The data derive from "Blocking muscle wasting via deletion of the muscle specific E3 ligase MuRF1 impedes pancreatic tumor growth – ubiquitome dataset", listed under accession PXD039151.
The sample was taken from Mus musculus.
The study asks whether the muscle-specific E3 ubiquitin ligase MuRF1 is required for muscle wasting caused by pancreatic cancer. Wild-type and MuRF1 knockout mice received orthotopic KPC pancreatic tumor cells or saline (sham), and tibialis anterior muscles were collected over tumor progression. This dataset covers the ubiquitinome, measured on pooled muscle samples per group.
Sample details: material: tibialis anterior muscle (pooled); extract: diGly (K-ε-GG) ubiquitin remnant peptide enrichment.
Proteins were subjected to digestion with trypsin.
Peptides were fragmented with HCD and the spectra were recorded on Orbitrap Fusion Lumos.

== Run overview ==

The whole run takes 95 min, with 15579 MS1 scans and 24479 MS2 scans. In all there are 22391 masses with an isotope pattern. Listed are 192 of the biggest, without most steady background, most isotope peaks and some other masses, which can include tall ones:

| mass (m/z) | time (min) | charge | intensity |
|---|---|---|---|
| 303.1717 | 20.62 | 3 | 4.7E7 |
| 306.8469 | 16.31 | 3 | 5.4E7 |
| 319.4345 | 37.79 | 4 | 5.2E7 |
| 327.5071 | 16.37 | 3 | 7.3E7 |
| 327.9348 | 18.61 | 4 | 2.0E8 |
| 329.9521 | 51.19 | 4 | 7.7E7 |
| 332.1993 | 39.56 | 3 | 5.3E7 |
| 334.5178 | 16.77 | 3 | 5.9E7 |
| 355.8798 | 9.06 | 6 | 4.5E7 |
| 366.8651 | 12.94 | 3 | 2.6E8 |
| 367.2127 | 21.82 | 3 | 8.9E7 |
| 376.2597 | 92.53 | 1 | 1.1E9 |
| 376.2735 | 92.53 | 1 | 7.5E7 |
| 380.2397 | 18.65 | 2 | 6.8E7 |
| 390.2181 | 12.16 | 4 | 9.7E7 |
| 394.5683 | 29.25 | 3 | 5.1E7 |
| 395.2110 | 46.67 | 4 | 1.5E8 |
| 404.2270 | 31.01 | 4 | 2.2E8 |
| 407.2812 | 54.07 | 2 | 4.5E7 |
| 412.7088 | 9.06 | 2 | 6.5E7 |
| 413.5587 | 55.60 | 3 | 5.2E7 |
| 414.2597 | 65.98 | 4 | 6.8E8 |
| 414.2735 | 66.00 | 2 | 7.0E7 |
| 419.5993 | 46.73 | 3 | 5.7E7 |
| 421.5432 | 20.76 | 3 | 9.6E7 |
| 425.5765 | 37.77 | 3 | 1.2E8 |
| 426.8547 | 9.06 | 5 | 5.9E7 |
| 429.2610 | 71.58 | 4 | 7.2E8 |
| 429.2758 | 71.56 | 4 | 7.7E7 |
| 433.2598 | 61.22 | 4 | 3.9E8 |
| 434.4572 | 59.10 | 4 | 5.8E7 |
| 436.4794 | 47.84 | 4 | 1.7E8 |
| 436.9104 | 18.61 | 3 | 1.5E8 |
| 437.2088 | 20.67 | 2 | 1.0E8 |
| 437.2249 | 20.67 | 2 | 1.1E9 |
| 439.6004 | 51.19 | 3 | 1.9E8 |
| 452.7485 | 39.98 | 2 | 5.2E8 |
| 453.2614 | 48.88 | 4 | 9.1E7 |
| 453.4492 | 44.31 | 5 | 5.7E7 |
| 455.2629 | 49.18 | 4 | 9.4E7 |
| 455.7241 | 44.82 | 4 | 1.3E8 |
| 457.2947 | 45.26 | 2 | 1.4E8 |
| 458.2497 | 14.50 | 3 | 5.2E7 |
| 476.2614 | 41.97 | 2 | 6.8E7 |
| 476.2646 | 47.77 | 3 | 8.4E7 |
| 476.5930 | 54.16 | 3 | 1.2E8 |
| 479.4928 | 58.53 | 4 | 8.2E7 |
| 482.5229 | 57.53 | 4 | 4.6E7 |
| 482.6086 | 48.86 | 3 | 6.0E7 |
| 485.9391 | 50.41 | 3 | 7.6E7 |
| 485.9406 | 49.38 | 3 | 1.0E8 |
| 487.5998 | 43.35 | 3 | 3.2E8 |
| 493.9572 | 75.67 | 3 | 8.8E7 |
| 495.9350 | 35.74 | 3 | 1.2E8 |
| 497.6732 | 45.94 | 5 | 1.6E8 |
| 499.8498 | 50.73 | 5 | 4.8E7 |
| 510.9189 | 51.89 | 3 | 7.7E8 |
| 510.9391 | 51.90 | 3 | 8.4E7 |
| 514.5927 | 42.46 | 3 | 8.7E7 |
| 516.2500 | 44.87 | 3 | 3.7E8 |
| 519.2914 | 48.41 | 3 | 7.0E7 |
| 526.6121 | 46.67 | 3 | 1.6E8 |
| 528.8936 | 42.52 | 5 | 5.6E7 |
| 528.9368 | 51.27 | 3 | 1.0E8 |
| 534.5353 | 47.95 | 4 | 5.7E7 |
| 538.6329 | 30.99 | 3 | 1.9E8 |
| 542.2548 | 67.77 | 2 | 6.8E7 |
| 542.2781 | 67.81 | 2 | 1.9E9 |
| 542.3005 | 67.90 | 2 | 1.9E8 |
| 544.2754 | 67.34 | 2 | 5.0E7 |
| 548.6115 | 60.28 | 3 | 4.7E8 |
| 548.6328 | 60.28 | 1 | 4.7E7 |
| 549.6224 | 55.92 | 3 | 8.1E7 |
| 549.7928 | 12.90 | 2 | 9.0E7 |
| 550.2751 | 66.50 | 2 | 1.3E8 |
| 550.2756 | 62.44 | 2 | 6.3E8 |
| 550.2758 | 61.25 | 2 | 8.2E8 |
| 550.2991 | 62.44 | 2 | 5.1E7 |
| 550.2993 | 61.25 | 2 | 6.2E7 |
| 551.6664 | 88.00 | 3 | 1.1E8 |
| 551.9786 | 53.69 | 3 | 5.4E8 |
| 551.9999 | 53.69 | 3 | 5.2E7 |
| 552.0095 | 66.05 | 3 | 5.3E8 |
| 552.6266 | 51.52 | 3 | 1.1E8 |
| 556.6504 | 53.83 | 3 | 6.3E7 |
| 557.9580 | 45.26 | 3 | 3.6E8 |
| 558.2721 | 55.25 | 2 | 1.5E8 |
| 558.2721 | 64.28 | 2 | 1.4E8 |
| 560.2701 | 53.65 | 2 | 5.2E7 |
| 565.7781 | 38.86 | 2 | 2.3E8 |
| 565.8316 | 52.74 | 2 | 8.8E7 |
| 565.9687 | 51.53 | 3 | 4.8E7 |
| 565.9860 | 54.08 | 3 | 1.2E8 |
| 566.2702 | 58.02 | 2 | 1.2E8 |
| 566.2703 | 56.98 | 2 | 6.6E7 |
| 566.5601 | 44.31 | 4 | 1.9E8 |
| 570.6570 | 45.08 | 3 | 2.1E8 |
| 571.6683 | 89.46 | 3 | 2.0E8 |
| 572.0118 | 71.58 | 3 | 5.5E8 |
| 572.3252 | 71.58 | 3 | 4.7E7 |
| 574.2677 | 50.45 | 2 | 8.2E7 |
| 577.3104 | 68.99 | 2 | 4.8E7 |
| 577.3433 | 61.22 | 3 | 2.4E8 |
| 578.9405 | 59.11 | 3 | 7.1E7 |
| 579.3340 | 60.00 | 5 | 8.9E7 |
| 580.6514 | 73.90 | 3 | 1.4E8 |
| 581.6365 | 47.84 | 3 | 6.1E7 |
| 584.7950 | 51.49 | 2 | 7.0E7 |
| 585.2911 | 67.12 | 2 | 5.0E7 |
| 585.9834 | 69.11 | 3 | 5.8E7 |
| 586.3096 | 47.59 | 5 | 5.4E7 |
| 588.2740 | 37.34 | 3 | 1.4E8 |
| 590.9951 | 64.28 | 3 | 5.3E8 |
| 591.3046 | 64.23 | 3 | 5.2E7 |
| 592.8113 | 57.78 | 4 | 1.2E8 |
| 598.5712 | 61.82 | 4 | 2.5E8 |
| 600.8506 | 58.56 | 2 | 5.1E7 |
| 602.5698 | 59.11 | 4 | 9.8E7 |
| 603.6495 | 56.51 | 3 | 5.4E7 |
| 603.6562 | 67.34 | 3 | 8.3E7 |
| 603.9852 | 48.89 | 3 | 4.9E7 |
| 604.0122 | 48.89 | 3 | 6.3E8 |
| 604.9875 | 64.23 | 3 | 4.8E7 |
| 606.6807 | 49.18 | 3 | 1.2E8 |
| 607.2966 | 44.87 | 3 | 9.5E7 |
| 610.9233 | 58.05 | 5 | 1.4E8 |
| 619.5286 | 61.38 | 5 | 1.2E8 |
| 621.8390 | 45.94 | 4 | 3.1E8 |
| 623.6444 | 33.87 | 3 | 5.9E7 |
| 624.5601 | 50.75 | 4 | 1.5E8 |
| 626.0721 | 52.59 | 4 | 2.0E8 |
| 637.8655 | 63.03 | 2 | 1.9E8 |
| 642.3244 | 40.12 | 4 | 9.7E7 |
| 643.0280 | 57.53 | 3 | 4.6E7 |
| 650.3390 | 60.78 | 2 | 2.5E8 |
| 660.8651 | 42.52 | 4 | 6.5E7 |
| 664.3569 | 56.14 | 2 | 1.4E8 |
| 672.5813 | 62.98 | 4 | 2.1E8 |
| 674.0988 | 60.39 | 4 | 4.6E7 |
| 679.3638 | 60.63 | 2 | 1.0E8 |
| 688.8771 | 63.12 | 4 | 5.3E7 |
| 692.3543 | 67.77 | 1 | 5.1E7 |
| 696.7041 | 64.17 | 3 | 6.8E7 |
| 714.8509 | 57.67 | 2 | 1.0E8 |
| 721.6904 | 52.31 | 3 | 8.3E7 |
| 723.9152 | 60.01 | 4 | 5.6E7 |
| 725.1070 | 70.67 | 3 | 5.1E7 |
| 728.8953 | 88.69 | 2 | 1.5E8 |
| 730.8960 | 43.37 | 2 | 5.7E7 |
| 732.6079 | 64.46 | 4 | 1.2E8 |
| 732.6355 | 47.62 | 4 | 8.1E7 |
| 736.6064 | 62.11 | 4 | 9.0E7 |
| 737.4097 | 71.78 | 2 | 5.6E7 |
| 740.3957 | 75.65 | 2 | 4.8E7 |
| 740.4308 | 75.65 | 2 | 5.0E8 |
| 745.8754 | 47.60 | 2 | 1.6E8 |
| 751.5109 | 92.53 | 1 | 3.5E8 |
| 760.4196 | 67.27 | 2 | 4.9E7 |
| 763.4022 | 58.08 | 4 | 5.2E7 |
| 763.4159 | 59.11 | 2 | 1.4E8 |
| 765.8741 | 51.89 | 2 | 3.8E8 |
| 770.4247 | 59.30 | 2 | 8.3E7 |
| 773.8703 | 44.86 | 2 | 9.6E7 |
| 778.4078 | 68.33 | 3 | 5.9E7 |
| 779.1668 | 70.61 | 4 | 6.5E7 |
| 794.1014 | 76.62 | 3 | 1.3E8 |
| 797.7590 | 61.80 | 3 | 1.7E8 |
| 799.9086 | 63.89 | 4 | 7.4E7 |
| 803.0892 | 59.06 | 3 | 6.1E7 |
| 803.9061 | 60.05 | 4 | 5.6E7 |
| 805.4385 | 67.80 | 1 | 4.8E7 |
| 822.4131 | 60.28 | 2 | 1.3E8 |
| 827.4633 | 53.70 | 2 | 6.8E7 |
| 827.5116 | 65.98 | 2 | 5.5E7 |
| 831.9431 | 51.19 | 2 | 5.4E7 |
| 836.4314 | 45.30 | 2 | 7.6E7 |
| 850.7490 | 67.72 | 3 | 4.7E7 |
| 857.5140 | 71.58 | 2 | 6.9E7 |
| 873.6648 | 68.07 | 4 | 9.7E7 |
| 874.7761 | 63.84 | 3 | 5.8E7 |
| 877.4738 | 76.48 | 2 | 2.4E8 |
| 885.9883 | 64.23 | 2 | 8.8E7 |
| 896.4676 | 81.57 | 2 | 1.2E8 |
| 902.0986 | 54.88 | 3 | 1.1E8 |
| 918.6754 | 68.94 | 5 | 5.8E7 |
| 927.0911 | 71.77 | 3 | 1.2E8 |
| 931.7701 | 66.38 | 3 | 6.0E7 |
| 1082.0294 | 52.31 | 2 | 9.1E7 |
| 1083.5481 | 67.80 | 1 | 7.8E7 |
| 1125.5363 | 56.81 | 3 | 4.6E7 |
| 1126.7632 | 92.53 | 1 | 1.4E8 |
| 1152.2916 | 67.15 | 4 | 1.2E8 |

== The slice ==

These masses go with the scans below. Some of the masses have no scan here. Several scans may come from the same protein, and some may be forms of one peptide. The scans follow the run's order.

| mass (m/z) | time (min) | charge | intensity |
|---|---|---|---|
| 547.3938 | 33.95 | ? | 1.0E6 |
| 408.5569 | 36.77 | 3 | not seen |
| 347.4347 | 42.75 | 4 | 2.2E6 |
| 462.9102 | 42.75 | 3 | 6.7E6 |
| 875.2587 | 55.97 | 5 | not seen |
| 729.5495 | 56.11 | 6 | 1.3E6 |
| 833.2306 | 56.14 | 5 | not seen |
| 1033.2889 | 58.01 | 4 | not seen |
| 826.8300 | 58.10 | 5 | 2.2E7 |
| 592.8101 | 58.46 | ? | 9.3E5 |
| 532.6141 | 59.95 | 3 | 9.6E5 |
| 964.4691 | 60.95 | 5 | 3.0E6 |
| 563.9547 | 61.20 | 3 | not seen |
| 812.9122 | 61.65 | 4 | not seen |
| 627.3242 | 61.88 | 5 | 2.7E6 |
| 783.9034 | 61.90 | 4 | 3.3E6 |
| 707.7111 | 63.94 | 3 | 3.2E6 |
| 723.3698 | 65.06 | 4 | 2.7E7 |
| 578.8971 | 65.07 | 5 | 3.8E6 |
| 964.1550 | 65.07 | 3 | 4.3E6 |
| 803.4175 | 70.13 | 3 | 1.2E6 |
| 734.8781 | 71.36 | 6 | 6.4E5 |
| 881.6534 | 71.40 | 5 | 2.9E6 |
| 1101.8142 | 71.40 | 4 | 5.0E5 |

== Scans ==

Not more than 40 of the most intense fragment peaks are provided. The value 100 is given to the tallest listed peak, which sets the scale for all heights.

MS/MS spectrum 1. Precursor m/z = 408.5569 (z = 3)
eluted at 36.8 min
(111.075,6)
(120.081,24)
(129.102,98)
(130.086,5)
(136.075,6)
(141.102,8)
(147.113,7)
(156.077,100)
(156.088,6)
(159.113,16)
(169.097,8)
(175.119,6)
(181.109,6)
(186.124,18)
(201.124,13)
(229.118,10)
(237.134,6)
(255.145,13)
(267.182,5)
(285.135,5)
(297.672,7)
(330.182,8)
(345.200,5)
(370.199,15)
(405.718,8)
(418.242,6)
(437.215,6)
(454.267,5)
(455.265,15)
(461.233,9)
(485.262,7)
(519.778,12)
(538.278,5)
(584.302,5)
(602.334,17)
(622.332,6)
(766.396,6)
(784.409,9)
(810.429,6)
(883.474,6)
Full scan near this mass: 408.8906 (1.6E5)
Matches:
1. GKVEAHFSLVH: 99%
Identified fragments: 120.081 [imm F]; 156.077 [y(1)]; 169.097 [b(2)-NH3]; 186.124 [b(2)]; 201.124 [SL internal]; 229.118 [VE internal]; 237.134 [y(2)-H2O]; 255.145 [y(2)]; 267.182 [b(3)-H2O]; 285.135 [HF internal]; 370.199 [y(6)++]; 405.718 [y(7)++]; 437.215 [VEAH internal]; 455.265 [y(4)]; 461.233 [y(8)-H2O++]; 485.262 [b(9)++]; 519.778 [y(9)++]; 602.334 [y(5)]; 622.332 [b(6)]; 810.429 [y(7)]

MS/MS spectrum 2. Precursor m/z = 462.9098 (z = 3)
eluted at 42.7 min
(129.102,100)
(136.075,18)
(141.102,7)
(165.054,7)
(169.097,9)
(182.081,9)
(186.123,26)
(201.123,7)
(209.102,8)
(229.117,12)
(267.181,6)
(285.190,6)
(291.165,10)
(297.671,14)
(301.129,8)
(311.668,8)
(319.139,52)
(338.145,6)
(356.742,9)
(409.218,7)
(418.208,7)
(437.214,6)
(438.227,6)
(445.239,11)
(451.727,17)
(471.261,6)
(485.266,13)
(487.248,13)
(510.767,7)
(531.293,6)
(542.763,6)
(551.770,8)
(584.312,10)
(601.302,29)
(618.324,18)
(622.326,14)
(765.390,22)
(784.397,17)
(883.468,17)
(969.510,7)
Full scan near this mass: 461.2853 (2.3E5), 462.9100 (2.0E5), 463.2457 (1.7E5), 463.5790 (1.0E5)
Compared with scan 1, the neutral mass is about 163.06 Da heavier. The peaks in common include that scan's b(2) and b(6). Moved by the same mass, divided by the ion's charge: scan 1's y(1) to 319.139 (y(2) here), y(2) to 418.208 (y(3) here), y(4) to 618.324 (y(5) here), y(5) to 765.390 (y(6) here), y(6)++ to 451.727 (y(7)++ here).
Matches:
1. GKVEAHFSLVHY: 99%
Identified fragments: 136.075 [imm Y]; 169.097 [b(2)-NH3]; 182.081 [y(1)]; 186.123 [b(2)]; 201.123 [SL internal]; 209.102 [AH internal]; 229.117 [VE internal]; 267.181 [b(3)-H2O]; 285.190 [b(3)]; 301.129 [y(2)-H2O]; 311.668 [b(6)++]; 319.139 [y(2)]; 338.145 [EAH internal]; 418.208 [y(3)]; 437.214 [VEAH internal]; 451.727 [y(7)++]; 485.266 [b(5)]; 487.248 [y(8)++]; 531.293 [y(4)]; 542.763 [y(9)-H2O++]; 551.770 [y(9)++]; 601.302 [y(10)++]; 618.324 [y(5)]; 622.326 [b(6)]; 765.390 [y(6)]; 969.510 [b(9)]

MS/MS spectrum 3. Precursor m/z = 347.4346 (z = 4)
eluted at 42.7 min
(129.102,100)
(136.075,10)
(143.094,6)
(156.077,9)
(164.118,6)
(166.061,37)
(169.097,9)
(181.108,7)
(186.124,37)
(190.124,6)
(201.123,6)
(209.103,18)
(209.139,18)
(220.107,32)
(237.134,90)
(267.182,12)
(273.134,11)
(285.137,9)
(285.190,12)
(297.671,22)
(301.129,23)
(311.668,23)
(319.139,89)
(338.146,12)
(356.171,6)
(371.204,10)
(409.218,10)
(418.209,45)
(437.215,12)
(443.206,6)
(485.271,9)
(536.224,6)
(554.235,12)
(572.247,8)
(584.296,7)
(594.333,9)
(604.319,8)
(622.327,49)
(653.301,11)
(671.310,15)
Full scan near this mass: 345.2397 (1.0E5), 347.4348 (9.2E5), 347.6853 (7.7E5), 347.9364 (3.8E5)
The same neutral mass as scan 2, in a different charge state and at about the same time. The peaks in common include scan 2's b(2), b(3), b(5), b(6), b(6)++, y(2) and y(3).
Matches:
1. GKVEAHFSLVHY: 99%
Identified fragments: 136.075 [imm Y]; 169.097 [b(2)-NH3]; 186.124 [b(2)]; 267.182 [b(3)-H2O]; 285.190 [b(3)]; 301.129 [y(2)-H2O]; 311.668 [b(6)++]; 319.139 [y(2)]; 338.146 [EAH internal]; 356.171 [AHF internal]; 418.209 [y(3)]; 437.215 [VEAH internal]; 443.206 [AHFS internal]; 485.271 [b(5)]; 594.333 [a(6)]; 604.319 [b(6)-H2O]; 622.327 [b(6)]

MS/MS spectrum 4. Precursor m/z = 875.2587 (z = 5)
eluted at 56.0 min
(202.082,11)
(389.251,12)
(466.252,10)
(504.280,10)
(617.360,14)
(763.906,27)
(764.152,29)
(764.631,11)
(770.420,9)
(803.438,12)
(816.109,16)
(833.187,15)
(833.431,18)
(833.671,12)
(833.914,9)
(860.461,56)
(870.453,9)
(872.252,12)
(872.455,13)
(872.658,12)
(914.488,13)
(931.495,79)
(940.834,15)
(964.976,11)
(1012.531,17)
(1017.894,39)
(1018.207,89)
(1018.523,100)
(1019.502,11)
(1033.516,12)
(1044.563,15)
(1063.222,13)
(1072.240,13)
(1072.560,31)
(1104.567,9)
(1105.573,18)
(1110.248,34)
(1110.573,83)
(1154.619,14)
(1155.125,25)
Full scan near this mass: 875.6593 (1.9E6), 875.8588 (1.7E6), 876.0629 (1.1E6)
Matches:
1. SNNFQKPKPAKGKVEAHFSLVHYAGTVDYNIAGWLDKNK: 90%
Identified fragments: 202.082 [b(2)]; 389.251 [y(3)]; 466.252 [y(8)++]; 504.280 [y(4)]; 617.360 [y(5)]; 803.438 [y(6)]; 860.461 [y(7)]; 914.488 [y(8)-NH3]; 931.495 [y(8)]; 1044.563 [y(9)]; 1110.248 [b(30)+++]; 1110.573 [b(30)+++ M+1]; 1154.619 [b(21)++]; 1155.125 [b(21)++ M+1]

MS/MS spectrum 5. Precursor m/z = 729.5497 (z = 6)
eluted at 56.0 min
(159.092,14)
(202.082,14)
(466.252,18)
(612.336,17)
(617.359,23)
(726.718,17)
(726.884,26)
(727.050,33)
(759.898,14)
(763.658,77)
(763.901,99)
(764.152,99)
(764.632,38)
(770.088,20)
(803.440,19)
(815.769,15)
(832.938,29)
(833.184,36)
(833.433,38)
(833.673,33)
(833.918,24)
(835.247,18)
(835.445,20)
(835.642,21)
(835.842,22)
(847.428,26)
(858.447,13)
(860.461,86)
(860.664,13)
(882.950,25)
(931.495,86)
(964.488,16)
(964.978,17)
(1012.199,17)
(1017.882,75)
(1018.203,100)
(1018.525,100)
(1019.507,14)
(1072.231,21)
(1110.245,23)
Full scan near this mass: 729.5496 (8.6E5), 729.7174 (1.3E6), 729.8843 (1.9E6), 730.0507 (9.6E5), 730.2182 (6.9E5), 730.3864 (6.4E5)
The same neutral mass as scan 4, at another charge and at about the same time. The peaks in common include that scan's b(2), b(30)+++, y(5), y(6), y(7), y(8) and y(8)++.
Matches:
1. SNNFQKPKPAKGKVEAHFSLVHYAGTVDYNIAGWLDKNK: 90%
Identified fragments: 159.092 [imm W]; 202.082 [b(2)]; 466.252 [y(8)++]; 612.336 [b(11)-NH3++]; 617.359 [y(5)]; 726.718 [precursor-NH3^6]; 726.884 [precursor-NH3^6 M+1]; 727.050 [precursor-NH3^6 M+2]; 770.088 [b(21)+++]; 803.440 [y(6)]; 815.769 [b(22)+++]; 847.428 [y(15)++]; 860.461 [y(7)]; 882.950 [y(16)++]; 931.495 [y(8)]; 964.488 [y(17)++]; 1072.231 [b(29)+++]; 1110.245 [b(30)+++]

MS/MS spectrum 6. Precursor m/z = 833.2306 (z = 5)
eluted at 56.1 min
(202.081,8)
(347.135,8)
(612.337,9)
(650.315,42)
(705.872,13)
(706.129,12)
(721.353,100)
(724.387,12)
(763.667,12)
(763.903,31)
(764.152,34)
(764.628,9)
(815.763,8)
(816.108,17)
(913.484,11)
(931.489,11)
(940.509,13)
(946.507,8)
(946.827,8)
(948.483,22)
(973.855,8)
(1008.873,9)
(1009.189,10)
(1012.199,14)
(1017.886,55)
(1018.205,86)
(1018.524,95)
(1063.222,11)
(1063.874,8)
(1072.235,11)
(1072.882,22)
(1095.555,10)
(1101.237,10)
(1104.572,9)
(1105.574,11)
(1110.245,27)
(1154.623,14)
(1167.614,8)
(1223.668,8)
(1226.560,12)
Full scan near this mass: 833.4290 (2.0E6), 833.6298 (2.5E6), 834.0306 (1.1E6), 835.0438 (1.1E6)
Matches:
1. SNNFQKPKPAKGKVEAHFSLVHYAGTVDYNIAGW[Dioxidation]LDK: 35%
Identified fragments: 202.081 [b(2)]; 347.135 [AGW[Dioxidation] internal]; 612.337 [b(11)-NH3++]; 650.315 [y(5)]; 721.353 [y(6)]; 815.763 [b(22)+++]; 931.489 [b(17)++]; 946.507 [b(26)+++]; 948.483 [y(8)]; 1072.235 [b(29)+++]; 1095.555 [b(10)-NH3]; 1110.245 [b(30)+++]; 1154.623 [b(21)++]; 1223.668 [b(11)-NH3]; 1226.560 [y(10)]

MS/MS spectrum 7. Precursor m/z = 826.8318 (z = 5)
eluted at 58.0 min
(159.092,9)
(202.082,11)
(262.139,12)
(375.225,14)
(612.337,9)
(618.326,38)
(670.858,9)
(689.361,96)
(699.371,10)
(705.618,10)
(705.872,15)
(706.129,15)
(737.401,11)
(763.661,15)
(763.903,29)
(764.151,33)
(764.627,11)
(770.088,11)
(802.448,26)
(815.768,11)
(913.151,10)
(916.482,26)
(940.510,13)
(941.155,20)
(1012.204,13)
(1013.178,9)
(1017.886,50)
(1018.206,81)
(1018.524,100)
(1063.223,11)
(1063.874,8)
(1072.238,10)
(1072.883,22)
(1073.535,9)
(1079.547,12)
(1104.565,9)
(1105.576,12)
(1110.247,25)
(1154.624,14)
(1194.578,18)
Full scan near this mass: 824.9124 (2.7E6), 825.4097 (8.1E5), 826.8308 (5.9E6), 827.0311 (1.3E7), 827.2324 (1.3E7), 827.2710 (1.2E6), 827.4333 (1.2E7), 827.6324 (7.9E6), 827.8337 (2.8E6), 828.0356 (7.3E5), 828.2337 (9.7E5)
Compared with scan 5, the neutral mass is about 242.13 Da lighter. The peaks in common include scan 5's b(2), b(21)+++, b(22)+++, b(29)+++ and b(30)+++. Moved by the same mass: that scan's y(5) to 375.225 (y(3) here), y(7) to 618.326 (y(5) here), y(8) to 689.361 (y(6) here).
Matches:
1. SNNFQKPKPAKGKVEAHFSLVHYAGTVDYNIAGWLDK: 90%
Identified fragments: 159.092 [imm W]; 202.082 [b(2)]; 262.139 [y(2)]; 375.225 [y(3)]; 612.337 [b(11)-NH3++]; 618.326 [y(5)]; 689.361 [y(6)]; 699.371 [b(19)+++]; 770.088 [b(21)+++]; 802.448 [y(7)]; 815.768 [b(22)+++]; 916.482 [y(8)]; 1072.238 [b(29)+++]; 1079.547 [y(9)]; 1105.576 [y(30)+++]; 1110.247 [b(30)+++]; 1154.624 [b(21)++]; 1194.578 [y(10)]

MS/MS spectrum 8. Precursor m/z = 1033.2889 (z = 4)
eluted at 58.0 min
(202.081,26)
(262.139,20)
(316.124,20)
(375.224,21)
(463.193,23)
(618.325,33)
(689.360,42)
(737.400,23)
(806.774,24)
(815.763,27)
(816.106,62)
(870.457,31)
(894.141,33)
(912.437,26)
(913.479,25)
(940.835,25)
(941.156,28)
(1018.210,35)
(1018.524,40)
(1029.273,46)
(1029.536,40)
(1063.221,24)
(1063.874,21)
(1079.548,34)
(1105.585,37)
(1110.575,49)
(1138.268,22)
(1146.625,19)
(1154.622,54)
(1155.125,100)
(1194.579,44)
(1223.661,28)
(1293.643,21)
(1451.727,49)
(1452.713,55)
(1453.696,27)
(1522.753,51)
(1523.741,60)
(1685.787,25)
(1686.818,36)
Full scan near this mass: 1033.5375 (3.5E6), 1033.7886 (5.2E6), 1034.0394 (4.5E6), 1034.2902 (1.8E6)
Same neutral mass as scan 7, in a different charge state and at about the same time. Recurring here: scan 7's b(22)+++, y(2), y(3), y(5), y(6), y(9), y(10) and y(30)+++.
Matches:
1. SNNFQKPKPAKGKVEAHFSLVHYAGTVDYNIAGWLDK: 90%
Identified fragments: 202.081 [b(2)]; 262.139 [y(2)]; 316.124 [b(3)]; 375.224 [y(3)]; 463.193 [b(4)]; 618.325 [y(5)]; 689.360 [y(6)]; 815.763 [b(22)+++]; 1079.548 [y(9)]; 1105.585 [y(30)+++]; 1154.622 [b(21)++]; 1155.125 [b(21)++ M+1]; 1194.579 [y(10)]; 1223.661 [b(11)-NH3]; 1293.643 [y(11)]; 1451.727 [y(13)]; 1522.753 [y(14)]; 1685.787 [y(15)]

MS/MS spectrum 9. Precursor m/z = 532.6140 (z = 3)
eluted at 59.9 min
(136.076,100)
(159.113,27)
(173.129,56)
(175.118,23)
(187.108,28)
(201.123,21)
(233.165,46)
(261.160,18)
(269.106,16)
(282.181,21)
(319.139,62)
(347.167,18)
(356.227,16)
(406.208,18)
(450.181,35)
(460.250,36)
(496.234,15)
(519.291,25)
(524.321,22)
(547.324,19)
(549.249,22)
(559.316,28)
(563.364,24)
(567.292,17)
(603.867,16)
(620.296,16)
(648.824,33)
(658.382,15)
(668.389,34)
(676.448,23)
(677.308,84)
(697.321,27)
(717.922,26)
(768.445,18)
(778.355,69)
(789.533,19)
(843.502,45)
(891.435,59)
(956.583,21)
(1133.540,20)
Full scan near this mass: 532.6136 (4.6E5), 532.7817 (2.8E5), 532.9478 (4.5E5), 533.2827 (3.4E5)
Matches:
1. VSIYK[GG]LTGAVMHY: 99%
Identified fragments: 136.076 [imm Y]; 159.113 [a(2)]; 173.129 [SI-CO internal]; 187.108 [b(2)]; 201.123 [SI internal]; 269.106 [MH internal]; 282.181 [b(3)-H2O]; 319.139 [y(2)]; 356.227 [K[GG]L internal]; 406.208 [YK[GG] internal]; 450.181 [y(3)]; 519.291 [IYK[GG] internal]; 549.249 [y(4)]; 567.292 [y(9)++]; 648.824 [y(10)++]; 677.308 [y(6)]; 778.355 [y(7)]; 891.435 [y(8)]

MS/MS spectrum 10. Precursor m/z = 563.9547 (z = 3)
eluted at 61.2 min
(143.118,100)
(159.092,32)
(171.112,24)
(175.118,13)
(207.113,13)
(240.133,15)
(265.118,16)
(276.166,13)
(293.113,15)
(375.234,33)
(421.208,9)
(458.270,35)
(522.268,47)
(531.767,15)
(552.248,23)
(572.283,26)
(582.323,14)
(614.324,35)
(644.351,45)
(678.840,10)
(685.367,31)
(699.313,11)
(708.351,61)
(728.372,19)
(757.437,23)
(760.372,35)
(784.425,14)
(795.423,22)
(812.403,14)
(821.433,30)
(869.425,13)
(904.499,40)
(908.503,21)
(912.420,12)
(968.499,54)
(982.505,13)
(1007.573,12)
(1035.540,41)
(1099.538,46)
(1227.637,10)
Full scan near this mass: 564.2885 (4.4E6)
Matches:
1. AVYEKMFLWM[Oxidation]VTR: 99%
Identified fragments: 143.118 [a(2)]; 159.092 [imm W]; 171.112 [b(2)]; 175.118 [y(1)]; 265.118 [YE-CO internal]; 276.166 [y(2)]; 293.113 [YE internal]; 375.234 [y(3)]; 421.208 [YEK internal]; 458.270 [y(4)-CH4SO]; 522.268 [y(4)]; 552.248 [YEKM internal]; 582.323 [y(9)-CH4SO++]; 614.324 [y(9)++]; 644.351 [y(5)-CH4SO]; 678.840 [y(10)++]; 708.351 [y(5)]; 728.372 [y(11)-CH4SO++]; 757.437 [y(6)-CH4SO]; 760.372 [y(11)++]; 821.433 [y(6)]; 869.425 [b(7)]; 904.499 [y(7)-CH4SO]; 968.499 [y(7)]; 982.505 [b(8)]; 1035.540 [y(8)-CH4SO]; 1099.538 [y(8)]; 1227.637 [y(9)]

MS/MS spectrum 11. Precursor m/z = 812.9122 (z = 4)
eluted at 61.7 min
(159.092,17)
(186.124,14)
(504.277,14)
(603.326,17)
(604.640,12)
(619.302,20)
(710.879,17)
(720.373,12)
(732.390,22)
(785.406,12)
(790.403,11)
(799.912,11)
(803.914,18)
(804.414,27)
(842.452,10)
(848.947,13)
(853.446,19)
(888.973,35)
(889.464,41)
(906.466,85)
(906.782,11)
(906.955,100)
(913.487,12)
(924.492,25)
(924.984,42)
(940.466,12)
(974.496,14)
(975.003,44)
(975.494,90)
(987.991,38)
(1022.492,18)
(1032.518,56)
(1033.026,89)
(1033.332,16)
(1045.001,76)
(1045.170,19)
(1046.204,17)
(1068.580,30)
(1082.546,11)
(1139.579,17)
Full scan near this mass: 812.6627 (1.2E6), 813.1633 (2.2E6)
Matches:
1. GKVEAHFSLVHYAGTVDYNIAGWLDK[GG]N[Deamidated]K via the M+1 peak: 90%
Identified fragments: 159.092 [imm W]; 186.124 [b(2)]; 504.277 [y(3)]; 603.326 [b(11)++]; 604.640 [b(17)+++]; 619.302 [y(4)]; 720.373 [b(13)++]; 732.390 [y(5)]; 790.403 [b(15)-H2O++]; 848.947 [b(16)++]; 906.466 [b(17)++]; 940.466 [y(16)++]; 975.494 [y(7)]; 987.991 [b(18)++]; 1045.001 [b(19)++]; 1068.580 [b(10)]

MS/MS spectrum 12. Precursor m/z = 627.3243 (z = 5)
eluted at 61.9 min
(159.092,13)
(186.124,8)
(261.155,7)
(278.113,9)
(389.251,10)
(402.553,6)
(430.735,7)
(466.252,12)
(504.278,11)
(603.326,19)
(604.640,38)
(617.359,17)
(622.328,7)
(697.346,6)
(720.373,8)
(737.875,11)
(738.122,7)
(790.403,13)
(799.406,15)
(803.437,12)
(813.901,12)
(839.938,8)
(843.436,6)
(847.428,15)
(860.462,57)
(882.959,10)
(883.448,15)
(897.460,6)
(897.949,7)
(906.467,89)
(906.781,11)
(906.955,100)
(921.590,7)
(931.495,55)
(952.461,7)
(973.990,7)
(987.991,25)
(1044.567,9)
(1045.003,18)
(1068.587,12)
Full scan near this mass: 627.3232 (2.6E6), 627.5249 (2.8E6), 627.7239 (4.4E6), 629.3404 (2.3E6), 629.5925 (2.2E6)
Relative to scan 5, this peptide measures about 1239.67 Da lighter. Shared peaks include that scan's y(5), y(6), y(7), y(8), y(8)++, y(15)++ and y(16)++. Shifted by that mass, divided by the ion's charge: scan 5's b(22)+++ to 402.553 (b(11)+++ here).
Matches:
1. GKVEAHFSLVHYAGTVDYNIAGWLDKNK: 99%
Identified fragments: 159.092 [imm W]; 186.124 [b(2)]; 261.155 [y(2)]; 278.113 [YN internal]; 389.251 [y(3)]; 402.553 [b(11)+++]; 430.735 [y(7)++]; 466.252 [y(8)++]; 504.278 [y(4)]; 603.326 [b(11)++]; 604.640 [b(17)+++]; 617.359 [y(5)]; 622.328 [b(6)]; 720.373 [b(13)++]; 790.403 [b(15)-H2O++]; 799.406 [b(15)++]; 803.437 [y(6)]; 839.938 [b(16)-H2O++]; 843.436 [y(7)-NH3]; 847.428 [y(15)++]; 860.462 [y(7)]; 882.959 [y(16)++]; 883.448 [y(23)+++]; 897.460 [b(17)-H2O++]; 897.949 [b(17)-NH3++]; 906.467 [b(17)++]; 931.495 [y(8)]; 987.991 [b(18)++]; 1044.567 [y(9)]; 1045.003 [b(19)++]; 1068.587 [b(10)]

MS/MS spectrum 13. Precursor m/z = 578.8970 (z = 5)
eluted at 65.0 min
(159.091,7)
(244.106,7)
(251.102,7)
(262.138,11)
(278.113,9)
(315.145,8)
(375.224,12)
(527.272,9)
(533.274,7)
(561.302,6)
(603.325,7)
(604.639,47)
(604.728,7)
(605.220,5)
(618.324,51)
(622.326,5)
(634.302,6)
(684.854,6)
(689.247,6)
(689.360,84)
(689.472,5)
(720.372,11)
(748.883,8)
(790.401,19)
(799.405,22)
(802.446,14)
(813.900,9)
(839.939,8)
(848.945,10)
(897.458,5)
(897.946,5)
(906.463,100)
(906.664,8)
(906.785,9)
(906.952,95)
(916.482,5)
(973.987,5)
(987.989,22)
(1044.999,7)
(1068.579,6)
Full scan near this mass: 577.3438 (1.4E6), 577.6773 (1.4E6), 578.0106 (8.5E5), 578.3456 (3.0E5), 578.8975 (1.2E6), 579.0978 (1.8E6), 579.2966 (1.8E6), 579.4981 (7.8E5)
Relative to scan 12, this peptide measures about 242.14 Da lighter. Shared peaks include scan 12's b(10), b(11)++, b(13)++, b(15)++, b(17)++, b(17)+++, b(18)++ and b(19)++. Moved by the same mass: that scan's y(4) to 262.138 (y(2) here), y(5) to 375.224 (y(3) here), y(6) to 561.302 (y(4) here), y(7) to 618.324 (y(5) here), y(8) to 689.360 (y(6) here).
Matches:
1. GKVEAHFSLVHYAGTVDYNIAGWLDK: 99%
Identified fragments: 159.091 [imm W]; 244.106 [GW internal]; 262.138 [y(2)]; 278.113 [YN internal]; 315.145 [AGW internal]; 375.224 [y(3)]; 533.274 [b(15)+++]; 561.302 [y(4)]; 603.325 [b(11)++]; 604.639 [b(17)+++]; 618.324 [y(5)]; 622.326 [b(6)]; 684.854 [b(12)++]; 689.360 [y(6)]; 720.372 [b(13)++]; 748.883 [b(14)++]; 790.401 [b(15)-H2O++]; 799.405 [b(15)++]; 802.446 [y(7)]; 839.939 [b(16)-H2O++]; 848.945 [b(16)++]; 897.458 [b(17)-H2O++]; 897.946 [b(17)-NH3++]; 906.463 [b(17)++]; 916.482 [y(8)]; 987.989 [b(18)++]; 1044.999 [b(19)++]; 1068.579 [b(10)]

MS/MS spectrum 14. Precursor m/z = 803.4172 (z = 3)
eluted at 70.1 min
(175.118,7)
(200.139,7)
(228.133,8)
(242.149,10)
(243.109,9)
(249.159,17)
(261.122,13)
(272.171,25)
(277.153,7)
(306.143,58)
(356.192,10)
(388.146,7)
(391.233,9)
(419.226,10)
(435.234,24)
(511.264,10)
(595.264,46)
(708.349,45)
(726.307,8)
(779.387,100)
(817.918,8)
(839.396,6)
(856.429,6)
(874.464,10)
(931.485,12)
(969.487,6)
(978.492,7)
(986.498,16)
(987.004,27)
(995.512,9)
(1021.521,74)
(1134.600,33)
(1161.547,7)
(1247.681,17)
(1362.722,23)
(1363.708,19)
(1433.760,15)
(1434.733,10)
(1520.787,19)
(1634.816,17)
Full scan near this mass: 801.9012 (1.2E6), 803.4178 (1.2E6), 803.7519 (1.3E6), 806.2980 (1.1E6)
Matches:
1. AAYLQNLNSADLLK[GG]ALC[Carbamidomethyl]YPR: 99%
Identified fragments: 175.118 [y(1)]; 200.139 [NL-CO internal]; 228.133 [NL internal]; 242.149 [LQ internal]; 243.109 [QN internal]; 249.159 [YL-CO internal]; 261.122 [YP internal]; 272.171 [y(2)]; 277.153 [YL internal]; 306.143 [b(3)]; 356.192 [LQN internal]; 388.146 [NSAD internal]; 391.233 [a(4)]; 419.226 [b(4)]; 435.234 [y(3)]; 511.264 [y(7)++]; 595.264 [y(4)]; 708.349 [y(5)]; 779.387 [y(6)]; 817.918 [y(13)++]; 874.464 [y(14)++]; 931.485 [y(15)++]; 978.492 [b(17)-H2O++]; 986.498 [y(16)-H2O++]; 987.004 [y(16)-NH3++]; 995.512 [y(16)++]; 1021.521 [y(7)]; 1134.600 [y(8)]; 1161.547 [b(11)]; 1247.681 [y(9)]; 1362.722 [y(10)]; 1433.760 [y(11)]; 1520.787 [y(12)]; 1634.816 [y(13)]

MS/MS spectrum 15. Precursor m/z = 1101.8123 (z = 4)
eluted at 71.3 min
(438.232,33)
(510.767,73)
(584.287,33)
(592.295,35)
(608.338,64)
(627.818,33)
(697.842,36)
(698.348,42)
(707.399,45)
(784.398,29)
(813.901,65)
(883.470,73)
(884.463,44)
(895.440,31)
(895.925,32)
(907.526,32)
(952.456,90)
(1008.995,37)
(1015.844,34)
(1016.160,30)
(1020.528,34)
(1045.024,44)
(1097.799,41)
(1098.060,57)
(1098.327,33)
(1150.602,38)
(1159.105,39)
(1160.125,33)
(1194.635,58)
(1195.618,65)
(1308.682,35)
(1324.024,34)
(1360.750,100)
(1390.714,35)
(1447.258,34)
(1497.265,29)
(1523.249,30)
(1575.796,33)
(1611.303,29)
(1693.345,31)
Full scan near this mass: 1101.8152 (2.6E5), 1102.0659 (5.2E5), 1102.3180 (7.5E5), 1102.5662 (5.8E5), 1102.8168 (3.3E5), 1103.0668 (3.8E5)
Matches:
1. VEAHFSLVHYAGTVDYNIAGWLDKNKDPLNETVVGLYQK: 90%
Identified fragments: 438.232 [y(3)]; 510.767 [b(9)++]; 584.287 [b(5)]; 592.295 [b(10)++]; 608.338 [y(5)]; 627.818 [b(11)++]; 697.842 [b(13)-H2O++]; 698.348 [b(13)-H2O++ M+1]; 707.399 [y(6)]; 784.398 [b(7)]; 813.901 [b(15)++]; 883.470 [b(8)]; 895.440 [b(16)++]; 907.526 [y(8)]; 952.456 [b(17)++]; 1008.995 [b(18)++]; 1020.528 [b(9)]; 1150.602 [y(10)]; 1159.105 [y(20)++]; 1194.635 [y(21)++]; 1360.750 [y(12)]; 1447.258 [y(25)++]; 1575.796 [y(28)++]; 1611.303 [y(29)++]

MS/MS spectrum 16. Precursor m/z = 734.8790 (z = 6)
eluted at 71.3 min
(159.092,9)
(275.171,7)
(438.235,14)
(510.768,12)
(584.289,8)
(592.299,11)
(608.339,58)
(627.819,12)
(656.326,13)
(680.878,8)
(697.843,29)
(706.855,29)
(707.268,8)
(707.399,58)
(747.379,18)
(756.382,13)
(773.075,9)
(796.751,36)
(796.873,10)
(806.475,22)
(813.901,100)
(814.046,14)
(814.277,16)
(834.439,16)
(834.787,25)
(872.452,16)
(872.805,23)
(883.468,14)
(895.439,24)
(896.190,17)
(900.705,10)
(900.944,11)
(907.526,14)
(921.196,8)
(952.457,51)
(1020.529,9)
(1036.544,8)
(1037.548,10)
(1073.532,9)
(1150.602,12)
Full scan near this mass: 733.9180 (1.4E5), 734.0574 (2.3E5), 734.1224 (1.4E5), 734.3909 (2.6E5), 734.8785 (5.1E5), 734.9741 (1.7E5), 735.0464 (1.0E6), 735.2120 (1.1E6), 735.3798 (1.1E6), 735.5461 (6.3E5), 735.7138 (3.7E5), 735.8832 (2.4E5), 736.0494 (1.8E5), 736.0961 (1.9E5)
The same neutral mass as scan 15, at another charge and at about the same time. Recurring here: that scan's b(15)++, b(16)++, b(17)++, y(3), y(5), y(6), y(8) and y(10).
Matches:
1. VEAHFSLVHYAGTVDYNIAGWLDKNKDPLNETVVGLYQK: 99%
Identified fragments: 159.092 [imm W]; 275.171 [y(2)]; 438.235 [y(3)]; 510.768 [b(9)++]; 584.289 [b(5)]; 592.299 [b(10)++]; 608.339 [y(5)]; 627.819 [b(11)++]; 656.326 [b(12)++]; 680.878 [y(12)++]; 697.843 [b(13)-H2O++]; 706.855 [b(13)++]; 707.399 [y(6)]; 747.379 [b(14)-H2O++]; 756.382 [b(14)++]; 773.075 [y(20)+++]; 796.751 [y(21)+++]; 806.475 [y(7)]; 813.901 [b(15)++]; 834.439 [y(22)+++]; 872.452 [y(23)+++]; 883.468 [b(8)]; 895.439 [b(16)++]; 907.526 [y(8)]; 952.457 [b(17)++]; 1020.529 [b(9)]; 1037.548 [y(18)++]; 1150.602 [y(10)]

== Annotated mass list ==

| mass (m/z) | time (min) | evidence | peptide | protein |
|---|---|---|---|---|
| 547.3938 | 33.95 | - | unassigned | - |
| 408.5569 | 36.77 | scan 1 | GKVEAHFSLVH | Myh1 |
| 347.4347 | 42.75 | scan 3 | GKVEAHFSLVHY | Myh1 |
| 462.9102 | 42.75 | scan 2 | GKVEAHFSLVHY | Myh1 |
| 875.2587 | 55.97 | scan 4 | SNNFQKPKPAKGKVEAHFSLVHYAGTVDYNIAGWLDKNK | Myh1 |
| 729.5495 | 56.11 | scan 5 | SNNFQKPKPAKGKVEAHFSLVHYAGTVDYNIAGWLDKNK | Myh1 |
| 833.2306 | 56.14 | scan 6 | SNNFQKPKPAKGKVEAHFSLVHYAGTVDYNIAGW[Dioxidation]LDK (only a guess) | Myh1, if the peptide is right |
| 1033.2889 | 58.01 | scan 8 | SNNFQKPKPAKGKVEAHFSLVHYAGTVDYNIAGWLDK | Myh1 |
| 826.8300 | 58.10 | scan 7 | SNNFQKPKPAKGKVEAHFSLVHYAGTVDYNIAGWLDK | Myh1 |
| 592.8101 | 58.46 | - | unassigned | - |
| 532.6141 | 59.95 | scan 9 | VSIYK[GG]LTGAVMHY | Myh1 (or a close relative) |
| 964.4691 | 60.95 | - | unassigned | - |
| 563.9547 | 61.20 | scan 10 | AVYEKMFLWM[Oxidation]VTR | Myh1 (or a close relative) |
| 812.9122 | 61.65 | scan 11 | GKVEAHFSLVHYAGTVDYNIAGWLDK[GG]N[Deamidated]K via the M+1 peak | Myh1 |
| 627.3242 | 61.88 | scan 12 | GKVEAHFSLVHYAGTVDYNIAGWLDKNK | Myh1 |
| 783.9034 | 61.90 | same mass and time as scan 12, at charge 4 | GKVEAHFSLVHYAGTVDYNIAGWLDKNK | Myh1 |
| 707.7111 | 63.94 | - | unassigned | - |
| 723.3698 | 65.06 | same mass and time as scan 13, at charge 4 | GKVEAHFSLVHYAGTVDYNIAGWLDK | Myh1 |
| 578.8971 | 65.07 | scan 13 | GKVEAHFSLVHYAGTVDYNIAGWLDK | Myh1 |
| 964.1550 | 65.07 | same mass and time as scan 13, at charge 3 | GKVEAHFSLVHYAGTVDYNIAGWLDK | Myh1 |
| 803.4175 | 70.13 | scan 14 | AAYLQNLNSADLLK[GG]ALC[Carbamidomethyl]YPR | Myh1 |
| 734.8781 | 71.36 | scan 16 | VEAHFSLVHYAGTVDYNIAGWLDKNKDPLNETVVGLYQK | Myh1 |
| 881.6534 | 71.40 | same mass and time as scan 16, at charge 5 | VEAHFSLVHYAGTVDYNIAGWLDKNKDPLNETVVGLYQK | Myh1 |
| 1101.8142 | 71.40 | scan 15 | VEAHFSLVHYAGTVDYNIAGWLDKNKDPLNETVVGLYQK | Myh1 |

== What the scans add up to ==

- Scans 1, 2, 3, 4, 5, 7, 8, 9, 10, 11, 12, 13, 14, 15 and 16: 10 peptides of Myosin-1 (Myh1, Q5SX40). These scans cover residues 350-362, 387-406, 433-445 and 563-614 of its 1942 residues. 2 of the peptides could also come from a close relative. Scan 6 may belong here too.